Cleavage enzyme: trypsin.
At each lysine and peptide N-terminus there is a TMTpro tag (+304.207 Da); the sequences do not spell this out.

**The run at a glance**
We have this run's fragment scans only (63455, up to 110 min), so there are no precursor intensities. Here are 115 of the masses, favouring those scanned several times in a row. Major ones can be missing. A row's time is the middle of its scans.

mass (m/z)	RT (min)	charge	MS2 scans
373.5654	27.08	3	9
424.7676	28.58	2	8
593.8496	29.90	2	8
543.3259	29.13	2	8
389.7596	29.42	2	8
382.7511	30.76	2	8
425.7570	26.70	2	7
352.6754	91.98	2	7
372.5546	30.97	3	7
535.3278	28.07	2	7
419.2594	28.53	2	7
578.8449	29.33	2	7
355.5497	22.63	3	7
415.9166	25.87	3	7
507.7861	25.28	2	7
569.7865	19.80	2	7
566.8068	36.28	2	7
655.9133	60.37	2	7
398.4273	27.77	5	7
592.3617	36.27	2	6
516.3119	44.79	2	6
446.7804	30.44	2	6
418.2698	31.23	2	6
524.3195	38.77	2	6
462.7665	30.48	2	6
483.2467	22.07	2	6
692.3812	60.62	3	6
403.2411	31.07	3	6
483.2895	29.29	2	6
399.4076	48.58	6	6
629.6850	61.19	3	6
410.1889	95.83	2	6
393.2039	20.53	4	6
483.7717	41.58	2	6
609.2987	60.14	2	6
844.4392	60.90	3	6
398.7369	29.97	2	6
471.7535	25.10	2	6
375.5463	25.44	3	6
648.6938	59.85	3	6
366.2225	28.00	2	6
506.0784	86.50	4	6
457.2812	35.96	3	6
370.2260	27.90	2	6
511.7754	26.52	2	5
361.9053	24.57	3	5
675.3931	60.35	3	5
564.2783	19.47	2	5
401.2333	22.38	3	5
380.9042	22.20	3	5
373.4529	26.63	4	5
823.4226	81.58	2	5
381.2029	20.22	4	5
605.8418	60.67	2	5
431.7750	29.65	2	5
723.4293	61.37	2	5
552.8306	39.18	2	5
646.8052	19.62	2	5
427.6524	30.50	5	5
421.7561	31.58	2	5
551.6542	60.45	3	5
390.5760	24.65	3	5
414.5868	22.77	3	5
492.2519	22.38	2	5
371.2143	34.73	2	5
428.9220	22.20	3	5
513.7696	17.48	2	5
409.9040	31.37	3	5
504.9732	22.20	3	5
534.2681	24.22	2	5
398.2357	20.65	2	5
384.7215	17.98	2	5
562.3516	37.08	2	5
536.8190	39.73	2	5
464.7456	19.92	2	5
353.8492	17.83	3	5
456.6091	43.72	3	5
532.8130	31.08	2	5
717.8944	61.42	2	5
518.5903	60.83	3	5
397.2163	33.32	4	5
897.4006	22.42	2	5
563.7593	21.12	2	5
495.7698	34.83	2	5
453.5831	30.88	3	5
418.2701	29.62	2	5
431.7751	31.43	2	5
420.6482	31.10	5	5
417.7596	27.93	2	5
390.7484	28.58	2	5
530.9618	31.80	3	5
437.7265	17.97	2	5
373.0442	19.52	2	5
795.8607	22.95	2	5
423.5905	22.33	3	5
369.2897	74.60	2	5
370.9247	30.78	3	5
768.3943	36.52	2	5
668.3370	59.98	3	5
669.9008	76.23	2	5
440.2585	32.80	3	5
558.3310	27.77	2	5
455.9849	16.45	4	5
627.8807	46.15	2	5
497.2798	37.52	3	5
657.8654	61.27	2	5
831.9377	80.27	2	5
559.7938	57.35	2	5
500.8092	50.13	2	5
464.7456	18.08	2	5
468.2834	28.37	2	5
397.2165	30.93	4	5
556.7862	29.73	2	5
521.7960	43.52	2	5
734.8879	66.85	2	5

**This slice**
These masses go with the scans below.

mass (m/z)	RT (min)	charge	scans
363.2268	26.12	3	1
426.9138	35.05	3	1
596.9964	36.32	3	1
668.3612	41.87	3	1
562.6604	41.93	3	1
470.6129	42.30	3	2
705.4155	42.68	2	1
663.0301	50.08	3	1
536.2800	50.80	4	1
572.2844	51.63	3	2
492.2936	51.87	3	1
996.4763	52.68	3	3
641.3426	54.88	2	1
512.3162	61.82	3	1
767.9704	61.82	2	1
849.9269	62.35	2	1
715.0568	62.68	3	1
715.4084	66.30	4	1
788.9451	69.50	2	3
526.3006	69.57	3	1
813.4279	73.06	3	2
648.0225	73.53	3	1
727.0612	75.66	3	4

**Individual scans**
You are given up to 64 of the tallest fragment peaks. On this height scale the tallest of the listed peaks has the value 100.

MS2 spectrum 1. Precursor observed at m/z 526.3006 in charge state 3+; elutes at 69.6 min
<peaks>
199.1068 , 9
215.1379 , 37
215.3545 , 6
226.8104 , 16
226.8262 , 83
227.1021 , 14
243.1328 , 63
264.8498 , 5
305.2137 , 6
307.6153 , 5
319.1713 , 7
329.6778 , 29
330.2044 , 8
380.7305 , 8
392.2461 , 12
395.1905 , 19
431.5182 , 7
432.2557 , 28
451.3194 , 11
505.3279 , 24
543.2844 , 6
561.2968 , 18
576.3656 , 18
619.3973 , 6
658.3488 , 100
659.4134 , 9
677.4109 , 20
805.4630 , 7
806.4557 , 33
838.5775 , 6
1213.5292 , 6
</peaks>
Ions assigned: 199.1068 int PE-CO, 215.1379 int EL-CO, 227.1021 int PE, 243.1328 int EL, 305.2137 whole tag, 319.1713 y3, 329.6778 y6^2, 392.2461 b1, 432.2557 y4, 505.3279 b2, 543.2844 y5-H2O, 561.2968 y5, 576.3656 b3, 658.3488 y6, 677.4109 b4, 806.4557 b5
Proposed sequence: SLATELPEISGR
Posterior probability: 99%

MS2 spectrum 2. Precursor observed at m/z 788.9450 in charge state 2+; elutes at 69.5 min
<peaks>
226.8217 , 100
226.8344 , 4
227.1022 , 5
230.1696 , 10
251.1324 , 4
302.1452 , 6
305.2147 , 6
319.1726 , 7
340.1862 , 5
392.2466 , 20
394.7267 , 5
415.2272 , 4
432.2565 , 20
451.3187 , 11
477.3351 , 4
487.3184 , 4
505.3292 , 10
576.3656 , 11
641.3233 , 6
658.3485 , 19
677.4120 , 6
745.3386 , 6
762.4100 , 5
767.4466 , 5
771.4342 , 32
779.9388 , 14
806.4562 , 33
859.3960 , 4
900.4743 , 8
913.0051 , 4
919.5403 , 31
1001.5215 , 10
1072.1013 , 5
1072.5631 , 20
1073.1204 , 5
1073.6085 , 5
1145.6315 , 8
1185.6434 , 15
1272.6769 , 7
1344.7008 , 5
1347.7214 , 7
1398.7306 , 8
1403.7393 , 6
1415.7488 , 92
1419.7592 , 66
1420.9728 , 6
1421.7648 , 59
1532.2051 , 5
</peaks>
Same neutral mass as scan 1, in a different charge state and at about the same time. The peaks in common include scan 1's b1, b2, b3, b4, b5, y3, y4 and y6.
Ions assigned: 302.1452 y3-NH3, 305.2147 whole tag, 319.1726 y3, 340.1862 int ELP, 392.2466 b1, 415.2272 y4-NH3, 432.2565 y4, 477.3351 a2, 487.3184 b2-H2O, 505.3292 b2, 576.3656 b3, 641.3233 y6-NH3, 658.3485 y6, 677.4120 b4, 771.4342 y7, 779.9388 p-H2O^2, 806.4562 b5, 900.4743 y8, 919.5403 b6, 1001.5215 y9, 1072.5631 y10, 1145.6315 b8, 1185.6434 y11
Proposed sequence: SLATELPEISGR
Posterior probability: 99%

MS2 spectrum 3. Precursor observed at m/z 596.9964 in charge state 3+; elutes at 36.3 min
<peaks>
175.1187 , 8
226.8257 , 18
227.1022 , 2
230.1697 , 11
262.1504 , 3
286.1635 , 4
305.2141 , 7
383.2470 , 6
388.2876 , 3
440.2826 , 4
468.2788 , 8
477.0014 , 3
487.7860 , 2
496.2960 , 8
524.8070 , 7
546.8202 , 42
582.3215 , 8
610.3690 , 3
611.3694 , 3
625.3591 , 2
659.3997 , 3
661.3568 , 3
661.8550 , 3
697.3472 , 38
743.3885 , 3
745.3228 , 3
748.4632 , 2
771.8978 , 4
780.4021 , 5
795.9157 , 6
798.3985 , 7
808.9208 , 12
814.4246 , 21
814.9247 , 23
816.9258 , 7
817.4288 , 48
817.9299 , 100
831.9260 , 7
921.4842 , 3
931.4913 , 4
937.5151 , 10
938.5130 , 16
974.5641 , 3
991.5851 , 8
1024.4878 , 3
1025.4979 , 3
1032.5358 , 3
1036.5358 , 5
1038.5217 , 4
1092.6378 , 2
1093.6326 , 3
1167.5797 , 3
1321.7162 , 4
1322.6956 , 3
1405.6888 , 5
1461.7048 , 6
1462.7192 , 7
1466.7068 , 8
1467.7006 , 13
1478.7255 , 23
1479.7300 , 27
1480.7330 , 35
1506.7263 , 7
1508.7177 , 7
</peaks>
Ions assigned: 175.1187 y1, 262.1504 y2, 305.2141 whole tag, 383.2470 y4^2, 440.2826 a1, 468.2788 b1, 487.7860 y6-NH3^2, 496.2960 y6^2, 546.8202 y7^2, 582.3215 b2, 659.3997 int PEK, 661.3568 y9^2, 661.8550 y9^2 M+1, 697.3472 b3, 748.4632 y4-NH3, 798.3985 b4, 974.5641 y6-NH3, 991.5851 y6, 1024.4878 b6, 1025.4979 b6 M+1, 1092.6378 y7, 1321.7162 y9
Proposed sequence: YNDTPEKASR
Posterior probability: 99%

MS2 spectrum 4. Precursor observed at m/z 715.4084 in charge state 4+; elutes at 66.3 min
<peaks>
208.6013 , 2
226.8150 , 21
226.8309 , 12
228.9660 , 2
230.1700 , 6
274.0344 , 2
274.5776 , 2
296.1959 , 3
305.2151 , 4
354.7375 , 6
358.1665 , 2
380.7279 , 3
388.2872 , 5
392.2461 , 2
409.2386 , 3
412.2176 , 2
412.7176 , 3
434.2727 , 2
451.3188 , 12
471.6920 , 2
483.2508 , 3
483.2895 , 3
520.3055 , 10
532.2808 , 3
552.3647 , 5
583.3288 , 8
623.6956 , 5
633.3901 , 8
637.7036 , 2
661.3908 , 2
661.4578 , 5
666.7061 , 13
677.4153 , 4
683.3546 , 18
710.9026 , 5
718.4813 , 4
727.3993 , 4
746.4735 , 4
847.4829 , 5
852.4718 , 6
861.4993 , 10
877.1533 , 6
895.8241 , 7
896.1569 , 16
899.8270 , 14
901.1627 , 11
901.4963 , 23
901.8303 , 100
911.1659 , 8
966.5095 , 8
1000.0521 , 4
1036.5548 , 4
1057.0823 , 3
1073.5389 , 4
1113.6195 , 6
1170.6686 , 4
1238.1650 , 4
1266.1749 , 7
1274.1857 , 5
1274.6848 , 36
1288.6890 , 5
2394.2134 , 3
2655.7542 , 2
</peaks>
Ions assigned: 305.2151 whole tag, 354.7375 y3^2, 392.2461 b1, 451.3188 y1, 483.2895 y5^2, 520.3055 b2, 552.3647 y2, 583.3288 y7^2, 623.6956 y11^3, 633.3901 b3, 666.7061 y12^3, 710.9026 p-H2O^4, 718.4813 a4, 746.4735 b4, 847.4829 b10^2, 861.4993 b5, 1057.0823 y13^2, 1113.6195 y14^2
Proposed sequence: SQILDEAKAEAEQERTK
Posterior probability: 99%

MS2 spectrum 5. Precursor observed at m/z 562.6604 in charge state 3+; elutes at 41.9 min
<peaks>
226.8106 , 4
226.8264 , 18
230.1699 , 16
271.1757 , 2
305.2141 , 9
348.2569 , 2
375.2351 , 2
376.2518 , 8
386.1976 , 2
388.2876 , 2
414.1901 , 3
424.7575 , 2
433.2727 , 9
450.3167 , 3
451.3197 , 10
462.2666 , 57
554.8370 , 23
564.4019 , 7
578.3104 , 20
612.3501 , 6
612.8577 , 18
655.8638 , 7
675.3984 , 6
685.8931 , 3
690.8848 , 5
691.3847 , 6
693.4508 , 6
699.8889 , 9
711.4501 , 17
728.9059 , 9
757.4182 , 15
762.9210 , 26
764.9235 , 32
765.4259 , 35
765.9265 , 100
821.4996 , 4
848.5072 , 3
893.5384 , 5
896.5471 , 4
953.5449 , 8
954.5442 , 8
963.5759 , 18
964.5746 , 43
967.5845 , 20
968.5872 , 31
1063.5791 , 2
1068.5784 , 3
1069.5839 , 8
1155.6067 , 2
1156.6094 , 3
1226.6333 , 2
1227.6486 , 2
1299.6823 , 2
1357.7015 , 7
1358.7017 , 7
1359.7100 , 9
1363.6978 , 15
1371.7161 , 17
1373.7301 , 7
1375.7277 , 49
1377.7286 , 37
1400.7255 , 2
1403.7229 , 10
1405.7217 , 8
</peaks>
Ions assigned: 271.1757 y2-NH3, 305.2141 whole tag, 348.2569 a1, 375.2351 y3, 376.2518 b1, 462.2666 y4, 554.8370 y7^2, 578.3104 b3, 612.3501 y8^2, 612.8577 b6^2, 655.8638 y9^2, 690.8848 b8-H2O^2, 691.3847 b8-H2O^2 M+1, 699.8889 b8^2
Proposed sequence: ASDVKDSSLR
Posterior probability: 99%

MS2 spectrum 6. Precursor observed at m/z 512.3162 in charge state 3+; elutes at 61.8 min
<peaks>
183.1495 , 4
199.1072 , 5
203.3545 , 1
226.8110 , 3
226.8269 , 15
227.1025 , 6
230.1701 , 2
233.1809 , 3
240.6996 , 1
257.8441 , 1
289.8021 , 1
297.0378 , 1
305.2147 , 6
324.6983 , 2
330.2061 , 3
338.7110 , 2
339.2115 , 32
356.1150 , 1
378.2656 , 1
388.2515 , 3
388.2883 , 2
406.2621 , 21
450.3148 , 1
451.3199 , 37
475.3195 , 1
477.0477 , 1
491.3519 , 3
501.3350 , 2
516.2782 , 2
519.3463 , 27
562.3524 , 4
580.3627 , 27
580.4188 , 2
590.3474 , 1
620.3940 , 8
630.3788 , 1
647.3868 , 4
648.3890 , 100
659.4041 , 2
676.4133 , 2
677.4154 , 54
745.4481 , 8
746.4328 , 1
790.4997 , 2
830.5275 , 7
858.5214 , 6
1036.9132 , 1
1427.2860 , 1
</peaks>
Ions assigned: 199.1072 int EP-CO, 227.1025 int EP, 305.2147 whole tag, 330.2061 y3-H2O^2, 339.2115 y3^2, 378.2656 a1, 406.2621 b1, 451.3199 y1, 491.3519 a2, 501.3350 b2-H2O, 519.3463 b2, 562.3524 y2-H2O, 580.3627 y2, 620.3940 a3, 630.3788 b3-H2O, 648.3890 b3, 659.4041 y3-H2O, 677.4154 y3, 745.4481 b4, 790.4997 y4, 830.5275 a5, 858.5214 b5
Proposed sequence: TIEPLPEK
Posterior probability: 99%

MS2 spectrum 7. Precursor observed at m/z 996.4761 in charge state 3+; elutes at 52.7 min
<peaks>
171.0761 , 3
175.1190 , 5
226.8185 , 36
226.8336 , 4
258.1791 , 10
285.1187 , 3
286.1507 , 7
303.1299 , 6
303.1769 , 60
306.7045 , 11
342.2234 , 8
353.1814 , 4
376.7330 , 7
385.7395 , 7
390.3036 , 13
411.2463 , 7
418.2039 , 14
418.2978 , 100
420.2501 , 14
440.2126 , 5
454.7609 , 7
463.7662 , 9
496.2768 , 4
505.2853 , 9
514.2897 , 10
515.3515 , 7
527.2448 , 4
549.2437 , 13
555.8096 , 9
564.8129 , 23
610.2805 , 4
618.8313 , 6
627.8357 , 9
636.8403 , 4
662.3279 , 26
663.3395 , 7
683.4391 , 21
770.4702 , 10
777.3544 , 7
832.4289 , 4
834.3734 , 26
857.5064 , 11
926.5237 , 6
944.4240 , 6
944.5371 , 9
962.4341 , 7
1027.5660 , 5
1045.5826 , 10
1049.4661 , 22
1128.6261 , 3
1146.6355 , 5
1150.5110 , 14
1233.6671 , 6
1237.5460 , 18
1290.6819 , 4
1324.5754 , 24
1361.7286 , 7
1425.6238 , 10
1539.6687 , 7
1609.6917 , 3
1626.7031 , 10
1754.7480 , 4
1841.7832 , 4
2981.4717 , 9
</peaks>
Ions assigned: 175.1190 y1, 285.1187 int SNT-H2O, 286.1507 y2-NH3, 303.1299 int SNT, 303.1769 y2, 353.1814 int PPAS, 390.3036 a1, 418.2039 y3, 418.2978 b1, 440.2126 int PPASS, 515.3515 b2, 527.2448 int PPASSS, 549.2437 y4, 662.3279 y5, 683.4391 b4, 770.4702 b5, 777.3544 y6, 834.3734 y7, 857.5064 b6, 926.5237 b7-H2O, 944.4240 y8-H2O, 944.5371 b7, 962.4341 y8, 1027.5660 b8-H2O, 1045.5826 b8, 1049.4661 y9, 1128.6261 b9-H2O, 1146.6355 b9, 1150.5110 y10, 1233.6671 b10, 1237.5460 y11, 1290.6819 b11, 1324.5754 y12, 1361.7286 b12, 1425.6238 y13, 1539.6687 y14, 1626.7031 y15, 1754.7480 y17, 1841.7832 y18
Proposed sequence: LPPASSSTTSGASNTSSTSQGDIMDQR
Posterior probability: 99%

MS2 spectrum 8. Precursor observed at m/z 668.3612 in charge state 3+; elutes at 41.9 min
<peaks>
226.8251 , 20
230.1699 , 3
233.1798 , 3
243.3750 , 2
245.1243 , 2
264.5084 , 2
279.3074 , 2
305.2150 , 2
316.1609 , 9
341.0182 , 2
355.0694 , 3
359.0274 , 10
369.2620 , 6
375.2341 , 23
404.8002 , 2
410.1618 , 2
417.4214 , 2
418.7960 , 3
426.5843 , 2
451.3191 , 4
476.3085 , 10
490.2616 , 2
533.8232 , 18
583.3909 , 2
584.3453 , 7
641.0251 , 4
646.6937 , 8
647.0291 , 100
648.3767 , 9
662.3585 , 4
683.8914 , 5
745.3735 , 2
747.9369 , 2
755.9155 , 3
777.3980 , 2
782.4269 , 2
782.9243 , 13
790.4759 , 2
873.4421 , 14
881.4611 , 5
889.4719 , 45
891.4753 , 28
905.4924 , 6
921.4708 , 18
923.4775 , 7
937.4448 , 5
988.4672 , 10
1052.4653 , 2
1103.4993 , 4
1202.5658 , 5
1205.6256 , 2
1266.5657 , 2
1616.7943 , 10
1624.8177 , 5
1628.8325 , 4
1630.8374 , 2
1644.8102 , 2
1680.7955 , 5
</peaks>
Ions assigned: 245.1243 y2-NH3, 305.2150 whole tag, 369.2620 b1^2, 375.2341 y3, 418.7960 b2^2, 476.3085 b3^2, 490.2616 y4, 533.8232 b4^2, 584.3453 b5^2, 647.0291 p-CH4SO^3, 648.3767 b6^2, 662.3585 p-H2O^3, 683.8914 b7^2, 873.4421 y8-CH4SO, 937.4448 y8, 988.4672 y9-CH4SO, 1052.4653 y9, 1103.4993 y10-CH4SO, 1202.5658 y11-CH4SO, 1266.5657 y11, 1628.8325 b9
Proposed sequence: KVDDTQAM(+15.99)DLSR
Posterior probability: 99%

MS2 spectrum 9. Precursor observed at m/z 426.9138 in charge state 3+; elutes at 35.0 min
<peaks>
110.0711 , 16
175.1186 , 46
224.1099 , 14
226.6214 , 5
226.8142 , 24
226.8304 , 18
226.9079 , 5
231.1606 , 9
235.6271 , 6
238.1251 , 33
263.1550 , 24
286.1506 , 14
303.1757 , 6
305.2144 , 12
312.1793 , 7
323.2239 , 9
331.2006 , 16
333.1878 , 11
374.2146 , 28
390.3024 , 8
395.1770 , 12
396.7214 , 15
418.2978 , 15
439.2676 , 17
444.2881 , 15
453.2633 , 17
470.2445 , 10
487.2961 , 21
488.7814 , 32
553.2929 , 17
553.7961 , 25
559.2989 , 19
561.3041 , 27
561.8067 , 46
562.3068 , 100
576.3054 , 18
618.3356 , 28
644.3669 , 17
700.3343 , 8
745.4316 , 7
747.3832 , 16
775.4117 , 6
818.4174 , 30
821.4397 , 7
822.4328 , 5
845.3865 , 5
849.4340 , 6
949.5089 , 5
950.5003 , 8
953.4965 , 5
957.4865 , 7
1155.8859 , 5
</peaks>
Ions assigned: 175.1186 y1, 231.1606 b1^2, 286.1506 y2-NH3, 303.1757 y2, 305.2144 whole tag, 331.2006 b3^2, 374.2146 y3, 396.7214 b4^2, 453.2633 b5^2, 487.2961 y4, 488.7814 b6^2, 618.3356 y5, 644.3669 b3-NH3, 747.3832 y6, 775.4117 b4-NH3, 818.4174 y7
Proposed sequence: RAEMLAQR
Posterior probability: 99%

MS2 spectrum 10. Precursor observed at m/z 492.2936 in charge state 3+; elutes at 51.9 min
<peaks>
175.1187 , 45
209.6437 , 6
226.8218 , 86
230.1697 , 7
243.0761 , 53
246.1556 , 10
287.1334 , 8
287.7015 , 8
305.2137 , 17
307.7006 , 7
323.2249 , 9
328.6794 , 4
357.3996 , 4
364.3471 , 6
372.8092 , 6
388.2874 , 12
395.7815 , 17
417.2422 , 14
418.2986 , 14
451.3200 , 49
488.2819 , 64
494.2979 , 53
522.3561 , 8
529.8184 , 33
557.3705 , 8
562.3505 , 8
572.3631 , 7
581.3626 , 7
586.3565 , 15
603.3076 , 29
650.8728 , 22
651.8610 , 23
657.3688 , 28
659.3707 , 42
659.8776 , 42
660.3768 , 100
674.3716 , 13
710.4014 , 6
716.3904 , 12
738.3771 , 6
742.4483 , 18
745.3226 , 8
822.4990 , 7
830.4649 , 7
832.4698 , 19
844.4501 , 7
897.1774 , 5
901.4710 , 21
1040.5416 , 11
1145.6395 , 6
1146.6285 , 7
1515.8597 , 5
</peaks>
Ions assigned: 175.1187 y1, 287.1334 y2-NH3, 287.7015 b2^2, 305.2137 whole tag, 307.7006 b3-NH3^2, 417.2422 y3, 418.2986 b1, 488.2819 y4, 494.2979 b6^2, 529.8184 b7^2, 557.3705 b2-NH3, 586.3565 b8^2, 603.3076 y5, 650.8728 b9^2, 716.3904 y6, 742.4483 b4-NH3, 844.4501 y7, 901.4710 y8, 1040.5416 y9-NH3
Proposed sequence: IRGQIDALER
Posterior probability: 99%

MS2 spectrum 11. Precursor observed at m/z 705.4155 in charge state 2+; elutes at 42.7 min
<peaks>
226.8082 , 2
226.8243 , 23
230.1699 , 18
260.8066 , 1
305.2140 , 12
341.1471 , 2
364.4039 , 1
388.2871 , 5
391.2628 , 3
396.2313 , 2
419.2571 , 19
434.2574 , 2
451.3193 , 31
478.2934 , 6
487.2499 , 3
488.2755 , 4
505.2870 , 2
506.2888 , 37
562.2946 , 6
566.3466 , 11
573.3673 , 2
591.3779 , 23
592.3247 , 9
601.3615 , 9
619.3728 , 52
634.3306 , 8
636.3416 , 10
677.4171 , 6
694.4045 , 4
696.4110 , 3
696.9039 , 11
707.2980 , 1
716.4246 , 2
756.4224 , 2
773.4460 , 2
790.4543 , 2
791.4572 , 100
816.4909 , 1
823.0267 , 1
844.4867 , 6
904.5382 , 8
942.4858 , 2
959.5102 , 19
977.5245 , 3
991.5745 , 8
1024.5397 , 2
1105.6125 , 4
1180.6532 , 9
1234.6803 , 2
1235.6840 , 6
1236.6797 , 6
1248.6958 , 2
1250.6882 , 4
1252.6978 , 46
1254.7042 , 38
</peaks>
Ions assigned: 305.2140 whole tag, 341.1471 int PQD, 391.2628 a1, 396.2313 y4^2, 419.2571 b1, 451.3193 y1, 478.2934 a2, 488.2755 b2-H2O, 506.2888 b2, 566.3466 y2, 591.3779 a3, 601.3615 b3-H2O, 619.3728 b3, 694.4045 y3, 696.4110 p-H2O^2, 696.9039 p-NH3^2, 716.4246 b4, 773.4460 y4-H2O, 791.4572 y4, 816.4909 a5, 844.4867 b5, 904.5382 y5, 942.4858 b6-NH3, 959.5102 b6, 991.5745 y6
Proposed sequence: NSLPQDK
Posterior probability: 99%

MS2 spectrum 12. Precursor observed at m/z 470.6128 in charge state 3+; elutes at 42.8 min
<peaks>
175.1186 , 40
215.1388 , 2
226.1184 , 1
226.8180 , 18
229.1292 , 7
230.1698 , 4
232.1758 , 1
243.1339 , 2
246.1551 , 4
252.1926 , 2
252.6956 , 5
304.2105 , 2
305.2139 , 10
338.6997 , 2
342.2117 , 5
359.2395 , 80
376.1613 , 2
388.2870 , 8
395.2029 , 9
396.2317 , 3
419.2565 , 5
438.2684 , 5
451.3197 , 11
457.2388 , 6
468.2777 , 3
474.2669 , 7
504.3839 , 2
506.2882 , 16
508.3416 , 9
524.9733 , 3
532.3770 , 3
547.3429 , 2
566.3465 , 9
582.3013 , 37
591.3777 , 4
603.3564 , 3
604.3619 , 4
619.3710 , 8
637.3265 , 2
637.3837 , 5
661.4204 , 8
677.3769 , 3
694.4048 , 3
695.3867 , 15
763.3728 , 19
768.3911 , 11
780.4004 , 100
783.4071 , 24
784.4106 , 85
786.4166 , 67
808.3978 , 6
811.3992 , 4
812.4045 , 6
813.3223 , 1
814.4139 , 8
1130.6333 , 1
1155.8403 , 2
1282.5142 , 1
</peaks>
Same neutral mass as scan 11, in a different charge state and at about the same time. The peaks in common include scan 11's b1, b2, b3, y1, y2, y3 and y4^2.
Ions assigned: 305.2139 whole tag, 338.6997 y3-H2O^2, 396.2317 y4^2, 419.2565 b1, 451.3197 y1, 506.2882 b2, 566.3465 y2, 591.3777 a3, 619.3710 b3, 677.3769 y3-NH3, 694.4048 y3
Proposed sequence: NSLPQDK
Posterior probability: 90%

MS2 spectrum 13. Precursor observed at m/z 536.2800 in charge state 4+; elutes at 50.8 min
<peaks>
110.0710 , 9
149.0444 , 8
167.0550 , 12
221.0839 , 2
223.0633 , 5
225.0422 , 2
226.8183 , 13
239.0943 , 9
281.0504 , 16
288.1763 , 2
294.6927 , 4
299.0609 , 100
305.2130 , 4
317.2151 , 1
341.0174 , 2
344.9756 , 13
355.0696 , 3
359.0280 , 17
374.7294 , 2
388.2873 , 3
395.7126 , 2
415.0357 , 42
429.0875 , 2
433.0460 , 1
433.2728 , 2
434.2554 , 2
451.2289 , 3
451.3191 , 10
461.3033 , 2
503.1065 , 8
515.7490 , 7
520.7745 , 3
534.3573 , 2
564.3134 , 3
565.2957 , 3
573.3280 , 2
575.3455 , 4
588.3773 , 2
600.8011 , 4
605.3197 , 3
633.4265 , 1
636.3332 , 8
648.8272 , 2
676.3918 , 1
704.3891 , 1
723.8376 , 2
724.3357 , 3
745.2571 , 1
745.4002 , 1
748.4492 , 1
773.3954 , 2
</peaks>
Ions assigned: 110.0710 Imm-H, 305.2130 whole tag, 434.2554 b1, 451.2289 b5^2, 451.3191 y1, 515.7490 b6^2, 565.2957 b2, 600.8011 b8^2, 636.3332 b3, 745.4002 a4, 773.3954 b4
Proposed sequence: EMAHQELGMEVMK selected as M+1
Posterior probability: 75%

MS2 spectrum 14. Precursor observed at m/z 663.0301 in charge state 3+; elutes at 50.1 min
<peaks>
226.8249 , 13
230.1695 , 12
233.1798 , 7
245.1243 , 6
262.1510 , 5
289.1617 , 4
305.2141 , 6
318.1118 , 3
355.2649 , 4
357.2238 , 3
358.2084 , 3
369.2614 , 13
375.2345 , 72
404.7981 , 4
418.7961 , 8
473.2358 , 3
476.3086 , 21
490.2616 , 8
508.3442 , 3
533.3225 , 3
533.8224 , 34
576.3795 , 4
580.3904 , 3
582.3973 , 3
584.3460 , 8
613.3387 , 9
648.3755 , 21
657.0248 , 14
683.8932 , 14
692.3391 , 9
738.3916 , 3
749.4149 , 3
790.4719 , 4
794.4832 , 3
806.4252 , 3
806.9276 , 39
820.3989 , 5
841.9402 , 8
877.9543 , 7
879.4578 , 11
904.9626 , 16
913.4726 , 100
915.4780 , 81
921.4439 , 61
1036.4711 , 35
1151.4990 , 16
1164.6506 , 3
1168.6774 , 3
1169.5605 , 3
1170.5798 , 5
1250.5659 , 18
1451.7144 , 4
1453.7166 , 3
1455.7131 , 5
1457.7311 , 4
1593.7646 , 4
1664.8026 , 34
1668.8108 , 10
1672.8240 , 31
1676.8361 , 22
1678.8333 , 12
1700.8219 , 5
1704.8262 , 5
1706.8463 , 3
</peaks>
Compared with scan 8, the neutral mass is about 15.99 Da lighter. The peaks in common include that scan's b2^2, b3^2, b4^2, b5^2, b6^2, b7^2, y3 and y4. Shifted by that mass: scan 8's y8 to 921.4439, y9 to 1036.4711, y11 to 1250.5659.
Ions assigned: 245.1243 y2-NH3, 262.1510 y2, 305.2141 whole tag, 318.1118 int AMD, 357.2238 y3-H2O, 358.2084 y3-NH3, 369.2614 b1^2, 375.2345 y3, 418.7961 b2^2, 473.2358 y4-NH3, 476.3086 b3^2, 490.2616 y4, 533.8224 b4^2, 584.3460 b5^2, 648.3755 b6^2, 657.0248 p-H2O^3, 683.8932 b7^2, 692.3391 y6, 749.4149 b8^2, 806.9276 b9^2, 820.3989 y7, 921.4439 y8, 1036.4711 y9, 1151.4990 y10, 1250.5659 y11
Proposed sequence: KVDDTQAMDLSR
Posterior probability: 99%

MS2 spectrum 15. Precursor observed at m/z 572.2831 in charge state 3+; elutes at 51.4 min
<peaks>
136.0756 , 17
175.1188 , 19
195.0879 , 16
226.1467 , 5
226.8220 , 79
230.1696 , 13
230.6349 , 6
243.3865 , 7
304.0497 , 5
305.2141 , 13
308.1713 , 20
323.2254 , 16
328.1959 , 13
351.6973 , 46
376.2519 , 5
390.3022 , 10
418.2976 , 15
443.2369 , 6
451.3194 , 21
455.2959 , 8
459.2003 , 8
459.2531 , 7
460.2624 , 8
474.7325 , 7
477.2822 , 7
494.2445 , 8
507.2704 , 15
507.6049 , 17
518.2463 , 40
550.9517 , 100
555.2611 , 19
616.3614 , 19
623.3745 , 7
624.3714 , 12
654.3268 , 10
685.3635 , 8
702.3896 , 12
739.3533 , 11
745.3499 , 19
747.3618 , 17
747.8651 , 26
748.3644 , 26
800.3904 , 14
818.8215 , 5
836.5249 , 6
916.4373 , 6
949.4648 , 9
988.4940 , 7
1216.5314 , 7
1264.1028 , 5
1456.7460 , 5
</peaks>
Ions assigned: 175.1188 y1, 230.6349 y3^2, 305.2141 whole tag, 351.6973 y5^2, 390.3022 a1, 418.2976 b1, 443.2369 y3-NH3, 460.2624 y3, 474.7325 y7^2, 518.2463 y8^2, 550.9517 p-CH4SO^3, 616.3614 b3-CH4SO, 685.3635 y5-NH3, 702.3896 y5, 800.3904 y6-NH3, 949.4648 b6-CH4SO
Proposed sequence: LM(+15.99)DSMDLERER
Posterior probability: 95%

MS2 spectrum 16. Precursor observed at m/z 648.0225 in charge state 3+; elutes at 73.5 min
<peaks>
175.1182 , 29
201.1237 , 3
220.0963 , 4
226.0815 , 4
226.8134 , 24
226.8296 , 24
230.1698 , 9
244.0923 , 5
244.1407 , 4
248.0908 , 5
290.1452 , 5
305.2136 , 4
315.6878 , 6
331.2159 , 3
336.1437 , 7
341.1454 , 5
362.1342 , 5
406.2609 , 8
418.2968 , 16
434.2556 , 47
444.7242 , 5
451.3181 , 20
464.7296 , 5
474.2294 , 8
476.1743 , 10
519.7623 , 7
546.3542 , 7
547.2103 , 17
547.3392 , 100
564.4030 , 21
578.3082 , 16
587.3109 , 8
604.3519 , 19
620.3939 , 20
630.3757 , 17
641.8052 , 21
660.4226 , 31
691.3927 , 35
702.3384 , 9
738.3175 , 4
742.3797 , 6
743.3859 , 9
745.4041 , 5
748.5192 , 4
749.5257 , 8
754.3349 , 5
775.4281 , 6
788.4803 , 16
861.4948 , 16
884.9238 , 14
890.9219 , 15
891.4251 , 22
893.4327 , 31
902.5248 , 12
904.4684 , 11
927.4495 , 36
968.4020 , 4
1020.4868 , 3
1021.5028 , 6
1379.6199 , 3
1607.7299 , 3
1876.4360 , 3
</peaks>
Ions assigned: 175.1182 y1, 290.1452 y2, 305.2136 whole tag, 341.1454 int PQD, 406.2609 a1, 434.2556 b1, 474.2294 y4, 547.3392 b2, 587.3109 y5, 660.4226 b3, 702.3384 y6, 788.4803 b4, 902.5248 b5, 927.4495 y8
Proposed sequence: EIIQNLPQDLSPDR
Posterior probability: 99%

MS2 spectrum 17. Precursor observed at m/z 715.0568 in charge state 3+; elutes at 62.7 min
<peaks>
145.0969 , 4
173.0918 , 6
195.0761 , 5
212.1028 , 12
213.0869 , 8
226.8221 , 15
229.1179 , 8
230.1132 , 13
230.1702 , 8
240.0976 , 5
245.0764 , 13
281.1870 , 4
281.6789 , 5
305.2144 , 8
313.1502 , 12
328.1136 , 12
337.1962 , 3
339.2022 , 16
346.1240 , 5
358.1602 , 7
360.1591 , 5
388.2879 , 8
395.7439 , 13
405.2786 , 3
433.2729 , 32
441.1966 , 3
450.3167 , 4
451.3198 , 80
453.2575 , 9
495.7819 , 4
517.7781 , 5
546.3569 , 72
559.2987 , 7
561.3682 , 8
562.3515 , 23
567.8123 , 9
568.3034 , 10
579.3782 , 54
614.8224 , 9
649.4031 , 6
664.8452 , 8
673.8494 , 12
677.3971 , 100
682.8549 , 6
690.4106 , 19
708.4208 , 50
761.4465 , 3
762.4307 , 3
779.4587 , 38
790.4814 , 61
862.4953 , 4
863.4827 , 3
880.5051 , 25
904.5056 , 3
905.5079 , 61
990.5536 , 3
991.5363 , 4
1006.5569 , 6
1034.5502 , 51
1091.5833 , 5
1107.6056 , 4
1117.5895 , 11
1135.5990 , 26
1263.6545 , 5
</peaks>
Ions assigned: 145.0969 int TA-CO, 173.0918 int TA, 212.1028 int TQ-H2O, 229.1179 int LD, 230.1132 int TQ, 245.0764 int DE, 281.6789 y2-NH3^2, 305.2144 whole tag, 328.1136 int DET-H2O, 346.1240 int DET, 358.1602 int LDE, 360.1591 int MLD, 405.2786 a1, 433.2729 b1, 451.3198 y1, 495.7819 y6-H2O^2, 546.3569 b2, 561.3682 y2-H2O, 562.3515 y2-NH3, 579.3782 y2, 649.4031 a3, 677.3971 b3, 690.4106 y3-H2O, 708.4208 y3, 761.4465 y4-H2O, 762.4307 y4-NH3, 779.4587 y4, 790.4814 b4, 862.4953 y5-H2O, 863.4827 y5-NH3, 880.5051 y5, 905.5079 b5, 990.5536 y6-H2O, 991.5363 y6-NH3, 1006.5569 a6, 1034.5502 b6, 1107.6056 a7, 1117.5895 b7-H2O, 1135.5990 b7, 1263.6545 b8
Proposed sequence: QLMLDETQTAEQK
Posterior probability: 99%

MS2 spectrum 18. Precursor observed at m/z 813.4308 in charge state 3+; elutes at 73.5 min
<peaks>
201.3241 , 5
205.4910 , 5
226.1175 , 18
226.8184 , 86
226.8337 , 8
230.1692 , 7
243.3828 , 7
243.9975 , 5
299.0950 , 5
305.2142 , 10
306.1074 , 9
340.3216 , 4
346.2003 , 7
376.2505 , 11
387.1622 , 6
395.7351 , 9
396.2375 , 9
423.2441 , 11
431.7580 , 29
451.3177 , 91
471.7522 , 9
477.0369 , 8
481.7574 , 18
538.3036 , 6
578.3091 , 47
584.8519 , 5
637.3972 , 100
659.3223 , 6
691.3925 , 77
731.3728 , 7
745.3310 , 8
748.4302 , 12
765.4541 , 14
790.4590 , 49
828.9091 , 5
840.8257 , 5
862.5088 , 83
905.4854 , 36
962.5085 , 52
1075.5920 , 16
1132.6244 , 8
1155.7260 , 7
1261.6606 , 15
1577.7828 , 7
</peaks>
Ions assigned: 226.1175 int PQ, 305.2142 whole tag, 376.2505 b1, 423.2441 y4-NH3^2, 431.7580 y4^2, 451.3177 y1, 578.3091 b3, 637.3972 y2, 691.3925 b4, 748.4302 y3-NH3, 765.4541 y3, 790.4590 b5, 862.5088 y4, 905.4854 b6, 962.5085 b7, 1075.5920 b8, 1261.6606 b10
Proposed sequence: ASDLVDGLGESNNPQWK
Posterior probability: 99%

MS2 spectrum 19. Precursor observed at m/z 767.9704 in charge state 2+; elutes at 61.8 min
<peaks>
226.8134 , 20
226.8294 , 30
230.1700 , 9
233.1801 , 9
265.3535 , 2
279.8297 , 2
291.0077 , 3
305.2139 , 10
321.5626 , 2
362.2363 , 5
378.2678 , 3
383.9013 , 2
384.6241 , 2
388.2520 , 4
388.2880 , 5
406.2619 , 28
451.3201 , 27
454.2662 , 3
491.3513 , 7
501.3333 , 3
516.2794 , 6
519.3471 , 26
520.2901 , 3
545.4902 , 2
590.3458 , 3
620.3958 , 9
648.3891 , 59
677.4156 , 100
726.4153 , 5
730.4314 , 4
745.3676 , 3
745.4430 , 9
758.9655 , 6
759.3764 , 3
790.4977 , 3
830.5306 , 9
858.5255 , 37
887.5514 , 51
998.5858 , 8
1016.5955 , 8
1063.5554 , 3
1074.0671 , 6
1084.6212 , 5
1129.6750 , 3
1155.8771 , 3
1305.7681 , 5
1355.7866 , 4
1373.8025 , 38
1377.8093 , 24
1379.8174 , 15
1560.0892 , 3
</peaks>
Same neutral mass as scan 6, in a different charge state and at about the same time. Recurring here: scan 6's b1, b2, b3, b4, b5, y1, y3 and y4.
Ions assigned: 305.2139 whole tag, 378.2678 a1, 406.2619 b1, 451.3201 y1, 491.3513 a2, 501.3333 b2-H2O, 519.3471 b2, 620.3958 a3, 648.3891 b3, 677.4156 y3, 745.4430 b4, 758.9655 p-H2O^2, 790.4977 y4, 830.5306 a5, 858.5255 b5, 887.5514 y5, 998.5858 y6-H2O, 1016.5955 y6, 1084.6212 b7, 1129.6750 y7
Proposed sequence: TIEPLPEK
Posterior probability: 99%

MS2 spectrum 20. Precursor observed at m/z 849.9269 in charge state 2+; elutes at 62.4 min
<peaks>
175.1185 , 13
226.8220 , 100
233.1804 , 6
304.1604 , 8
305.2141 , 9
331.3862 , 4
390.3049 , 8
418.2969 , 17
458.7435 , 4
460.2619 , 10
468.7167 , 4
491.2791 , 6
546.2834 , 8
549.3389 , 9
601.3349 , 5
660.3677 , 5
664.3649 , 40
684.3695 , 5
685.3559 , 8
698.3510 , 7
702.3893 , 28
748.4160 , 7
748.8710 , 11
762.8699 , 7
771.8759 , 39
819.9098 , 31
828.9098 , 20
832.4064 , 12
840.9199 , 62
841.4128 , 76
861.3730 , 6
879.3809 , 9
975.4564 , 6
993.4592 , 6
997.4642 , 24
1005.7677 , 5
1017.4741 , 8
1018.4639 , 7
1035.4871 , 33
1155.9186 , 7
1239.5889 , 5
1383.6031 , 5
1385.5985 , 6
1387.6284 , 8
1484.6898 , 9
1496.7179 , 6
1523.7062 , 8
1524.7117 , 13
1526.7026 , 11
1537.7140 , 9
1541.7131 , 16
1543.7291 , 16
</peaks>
Compared with scan 15, the neutral mass is about 15.99 Da lighter. Shared peaks include scan 15's b1, y1, y3 and y5.
Ions assigned: 175.1185 y1, 304.1604 y2, 305.2141 whole tag, 390.3049 a1, 418.2969 b1, 460.2619 y3, 549.3389 b2, 664.3649 b3, 685.3559 y5-NH3, 698.3510 b9^2, 702.3893 y5, 762.8699 b10^2, 840.9199 p-H2O^2, 841.4128 p-NH3^2, 997.4642 b6, 1017.4741 y8-H2O, 1018.4639 y8-NH3, 1035.4871 y8, 1239.5889 b8
Proposed sequence: LMDSMDLERER
Posterior probability: 99%

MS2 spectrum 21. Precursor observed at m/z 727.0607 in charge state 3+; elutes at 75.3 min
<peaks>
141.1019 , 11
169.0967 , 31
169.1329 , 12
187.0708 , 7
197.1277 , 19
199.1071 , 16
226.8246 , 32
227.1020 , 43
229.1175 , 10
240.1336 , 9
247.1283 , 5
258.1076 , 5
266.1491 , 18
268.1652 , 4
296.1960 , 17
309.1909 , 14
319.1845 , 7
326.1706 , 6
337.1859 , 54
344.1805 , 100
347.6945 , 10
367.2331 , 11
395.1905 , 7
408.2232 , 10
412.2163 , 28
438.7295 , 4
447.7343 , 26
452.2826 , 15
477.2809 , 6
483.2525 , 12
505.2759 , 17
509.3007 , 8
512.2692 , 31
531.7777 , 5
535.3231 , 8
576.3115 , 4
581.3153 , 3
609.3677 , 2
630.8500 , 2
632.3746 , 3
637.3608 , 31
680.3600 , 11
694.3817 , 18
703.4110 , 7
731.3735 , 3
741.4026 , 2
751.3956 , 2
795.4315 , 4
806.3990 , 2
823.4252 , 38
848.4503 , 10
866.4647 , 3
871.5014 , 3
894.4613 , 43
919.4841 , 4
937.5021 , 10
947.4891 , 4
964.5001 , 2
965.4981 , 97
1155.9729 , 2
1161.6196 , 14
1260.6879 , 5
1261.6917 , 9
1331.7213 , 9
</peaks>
Ions assigned: 141.1019 int AP-CO, 169.0967 int AP, 169.1329 int PV-CO, 187.0708 int GE, 197.1277 int PV, 199.1071 int PE-CO, 227.1020 int PE, 229.1175 y2-H2O, 240.1336 int AAP, 247.1283 y2, 258.1076 int GEA, 266.1491 int PAP, 268.1652 int APV, 296.1960 int PVV, 326.1706 y3-H2O, 337.1859 int APAP, 344.1805 y3, 367.2331 int APVV, 395.1905 int PAPE, 452.2826 b1, 505.2759 int PAPAPA, 509.3007 b2, 512.2692 y5, 535.3231 int PVVAPA, 609.3677 a3, 637.3608 b3, 680.3600 y7, 694.3817 b4, 751.3956 y8, 795.4315 a5, 806.3990 b5-NH3, 823.4252 b5, 848.4503 y9, 866.4647 a6, 894.4613 b6, 919.4841 y10, 937.5021 a7, 947.4891 b7-H2O, 965.4981 b7, 1161.6196 b9, 1260.6879 b10, 1331.7213 b11
Proposed sequence: FGQGEAAPVVAPAPAPAPEV
Posterior probability: 99%

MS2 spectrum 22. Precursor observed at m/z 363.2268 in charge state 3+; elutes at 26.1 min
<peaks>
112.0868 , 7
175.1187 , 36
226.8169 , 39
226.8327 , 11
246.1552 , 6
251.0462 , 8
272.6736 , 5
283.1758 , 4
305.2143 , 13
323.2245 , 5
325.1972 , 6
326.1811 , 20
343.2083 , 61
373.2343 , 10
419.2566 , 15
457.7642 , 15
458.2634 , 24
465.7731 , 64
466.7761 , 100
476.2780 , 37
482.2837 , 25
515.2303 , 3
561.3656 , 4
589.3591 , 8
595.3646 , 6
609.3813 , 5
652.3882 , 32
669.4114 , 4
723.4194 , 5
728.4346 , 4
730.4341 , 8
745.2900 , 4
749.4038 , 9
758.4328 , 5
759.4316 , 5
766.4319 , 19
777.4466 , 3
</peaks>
Ions assigned: 112.0868 Imm-R-NH3, 175.1187 y1, 246.1552 y2, 305.2143 whole tag, 325.1972 y3-H2O, 326.1811 y3-NH3, 343.2083 y3, 373.2343 b4^2, 419.2566 b1, 458.2634 b2-H2O, 476.2780 b2, 482.2837 y4-NH3, 561.3656 a3, 589.3591 b3, 595.3646 y5-NH3, 652.3882 y6-NH3, 669.4114 y6, 728.4346 b4-NH3
Proposed sequence: NGLRPAR
Posterior probability: 99%

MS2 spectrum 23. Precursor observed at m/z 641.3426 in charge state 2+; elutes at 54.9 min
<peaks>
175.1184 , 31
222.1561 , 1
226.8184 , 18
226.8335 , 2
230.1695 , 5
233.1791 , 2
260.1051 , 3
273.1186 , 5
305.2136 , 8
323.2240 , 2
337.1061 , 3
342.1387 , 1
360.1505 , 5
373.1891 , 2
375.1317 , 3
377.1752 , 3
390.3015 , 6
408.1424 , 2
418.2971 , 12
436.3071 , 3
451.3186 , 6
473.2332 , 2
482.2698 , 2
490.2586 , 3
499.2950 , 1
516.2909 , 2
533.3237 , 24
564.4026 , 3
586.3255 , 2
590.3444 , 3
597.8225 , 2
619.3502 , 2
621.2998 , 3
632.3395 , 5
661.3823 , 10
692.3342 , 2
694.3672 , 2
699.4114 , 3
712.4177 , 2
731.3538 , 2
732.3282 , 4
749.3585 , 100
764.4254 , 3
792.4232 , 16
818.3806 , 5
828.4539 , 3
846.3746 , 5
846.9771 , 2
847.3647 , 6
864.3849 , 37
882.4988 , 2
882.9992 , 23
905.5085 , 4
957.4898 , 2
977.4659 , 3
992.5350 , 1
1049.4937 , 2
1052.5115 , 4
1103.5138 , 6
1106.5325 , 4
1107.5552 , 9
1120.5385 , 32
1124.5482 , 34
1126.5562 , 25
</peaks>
Ions assigned: 175.1184 y1, 260.1051 int GAM, 273.1186 y2-NH3, 305.2136 whole tag, 360.1505 y3-NH3, 373.1891 int GAMI, 375.1317 int N(+0.98)GAM, 377.1752 y3, 390.3015 a1, 418.2971 b1, 473.2332 y4-NH3, 490.2586 y4, 533.3237 b2, 590.3444 b3, 621.2998 y5, 632.3395 p-H2O^2, 661.3823 b4, 692.3342 y6, 731.3538 y7-H2O, 732.3282 y7-NH3, 749.3585 y7, 764.4254 a5, 792.4232 b5, 846.3746 y8-H2O, 847.3647 y8-NH3, 864.3849 y8, 905.5085 b6, 992.5350 b7, 1107.5552 b8
Proposed sequence: LN(+0.98)GAMISDR
Posterior probability: 99%

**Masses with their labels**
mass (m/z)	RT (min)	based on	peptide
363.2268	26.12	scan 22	NGLRPAR
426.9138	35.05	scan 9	RAEMLAQR
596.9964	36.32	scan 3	YNDTPEKASR
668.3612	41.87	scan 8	KVDDTQAM(+15.99)DLSR
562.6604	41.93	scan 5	ASDVKDSSLR
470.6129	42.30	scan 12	NSLPQDK
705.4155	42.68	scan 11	NSLPQDK
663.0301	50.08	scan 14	KVDDTQAMDLSR
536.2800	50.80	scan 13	EMAHQELGMEVMK selected as M+1 (uncertain)
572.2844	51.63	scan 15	LM(+15.99)DSMDLERER
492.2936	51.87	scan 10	IRGQIDALER
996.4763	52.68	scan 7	LPPASSSTTSGASNTSSTSQGDIMDQR
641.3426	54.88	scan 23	LN(+0.98)GAMISDR
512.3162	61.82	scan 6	TIEPLPEK
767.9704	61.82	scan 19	TIEPLPEK
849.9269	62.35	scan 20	LMDSMDLERER
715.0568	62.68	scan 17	QLMLDETQTAEQK
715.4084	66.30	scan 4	SQILDEAKAEAEQERTK
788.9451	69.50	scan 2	SLATELPEISGR
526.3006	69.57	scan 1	SLATELPEISGR
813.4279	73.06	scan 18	ASDLVDGLGESNNPQWK
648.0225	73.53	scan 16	EIIQNLPQDLSPDR
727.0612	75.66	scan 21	FGQGEAAPVVAPAPAPAPEV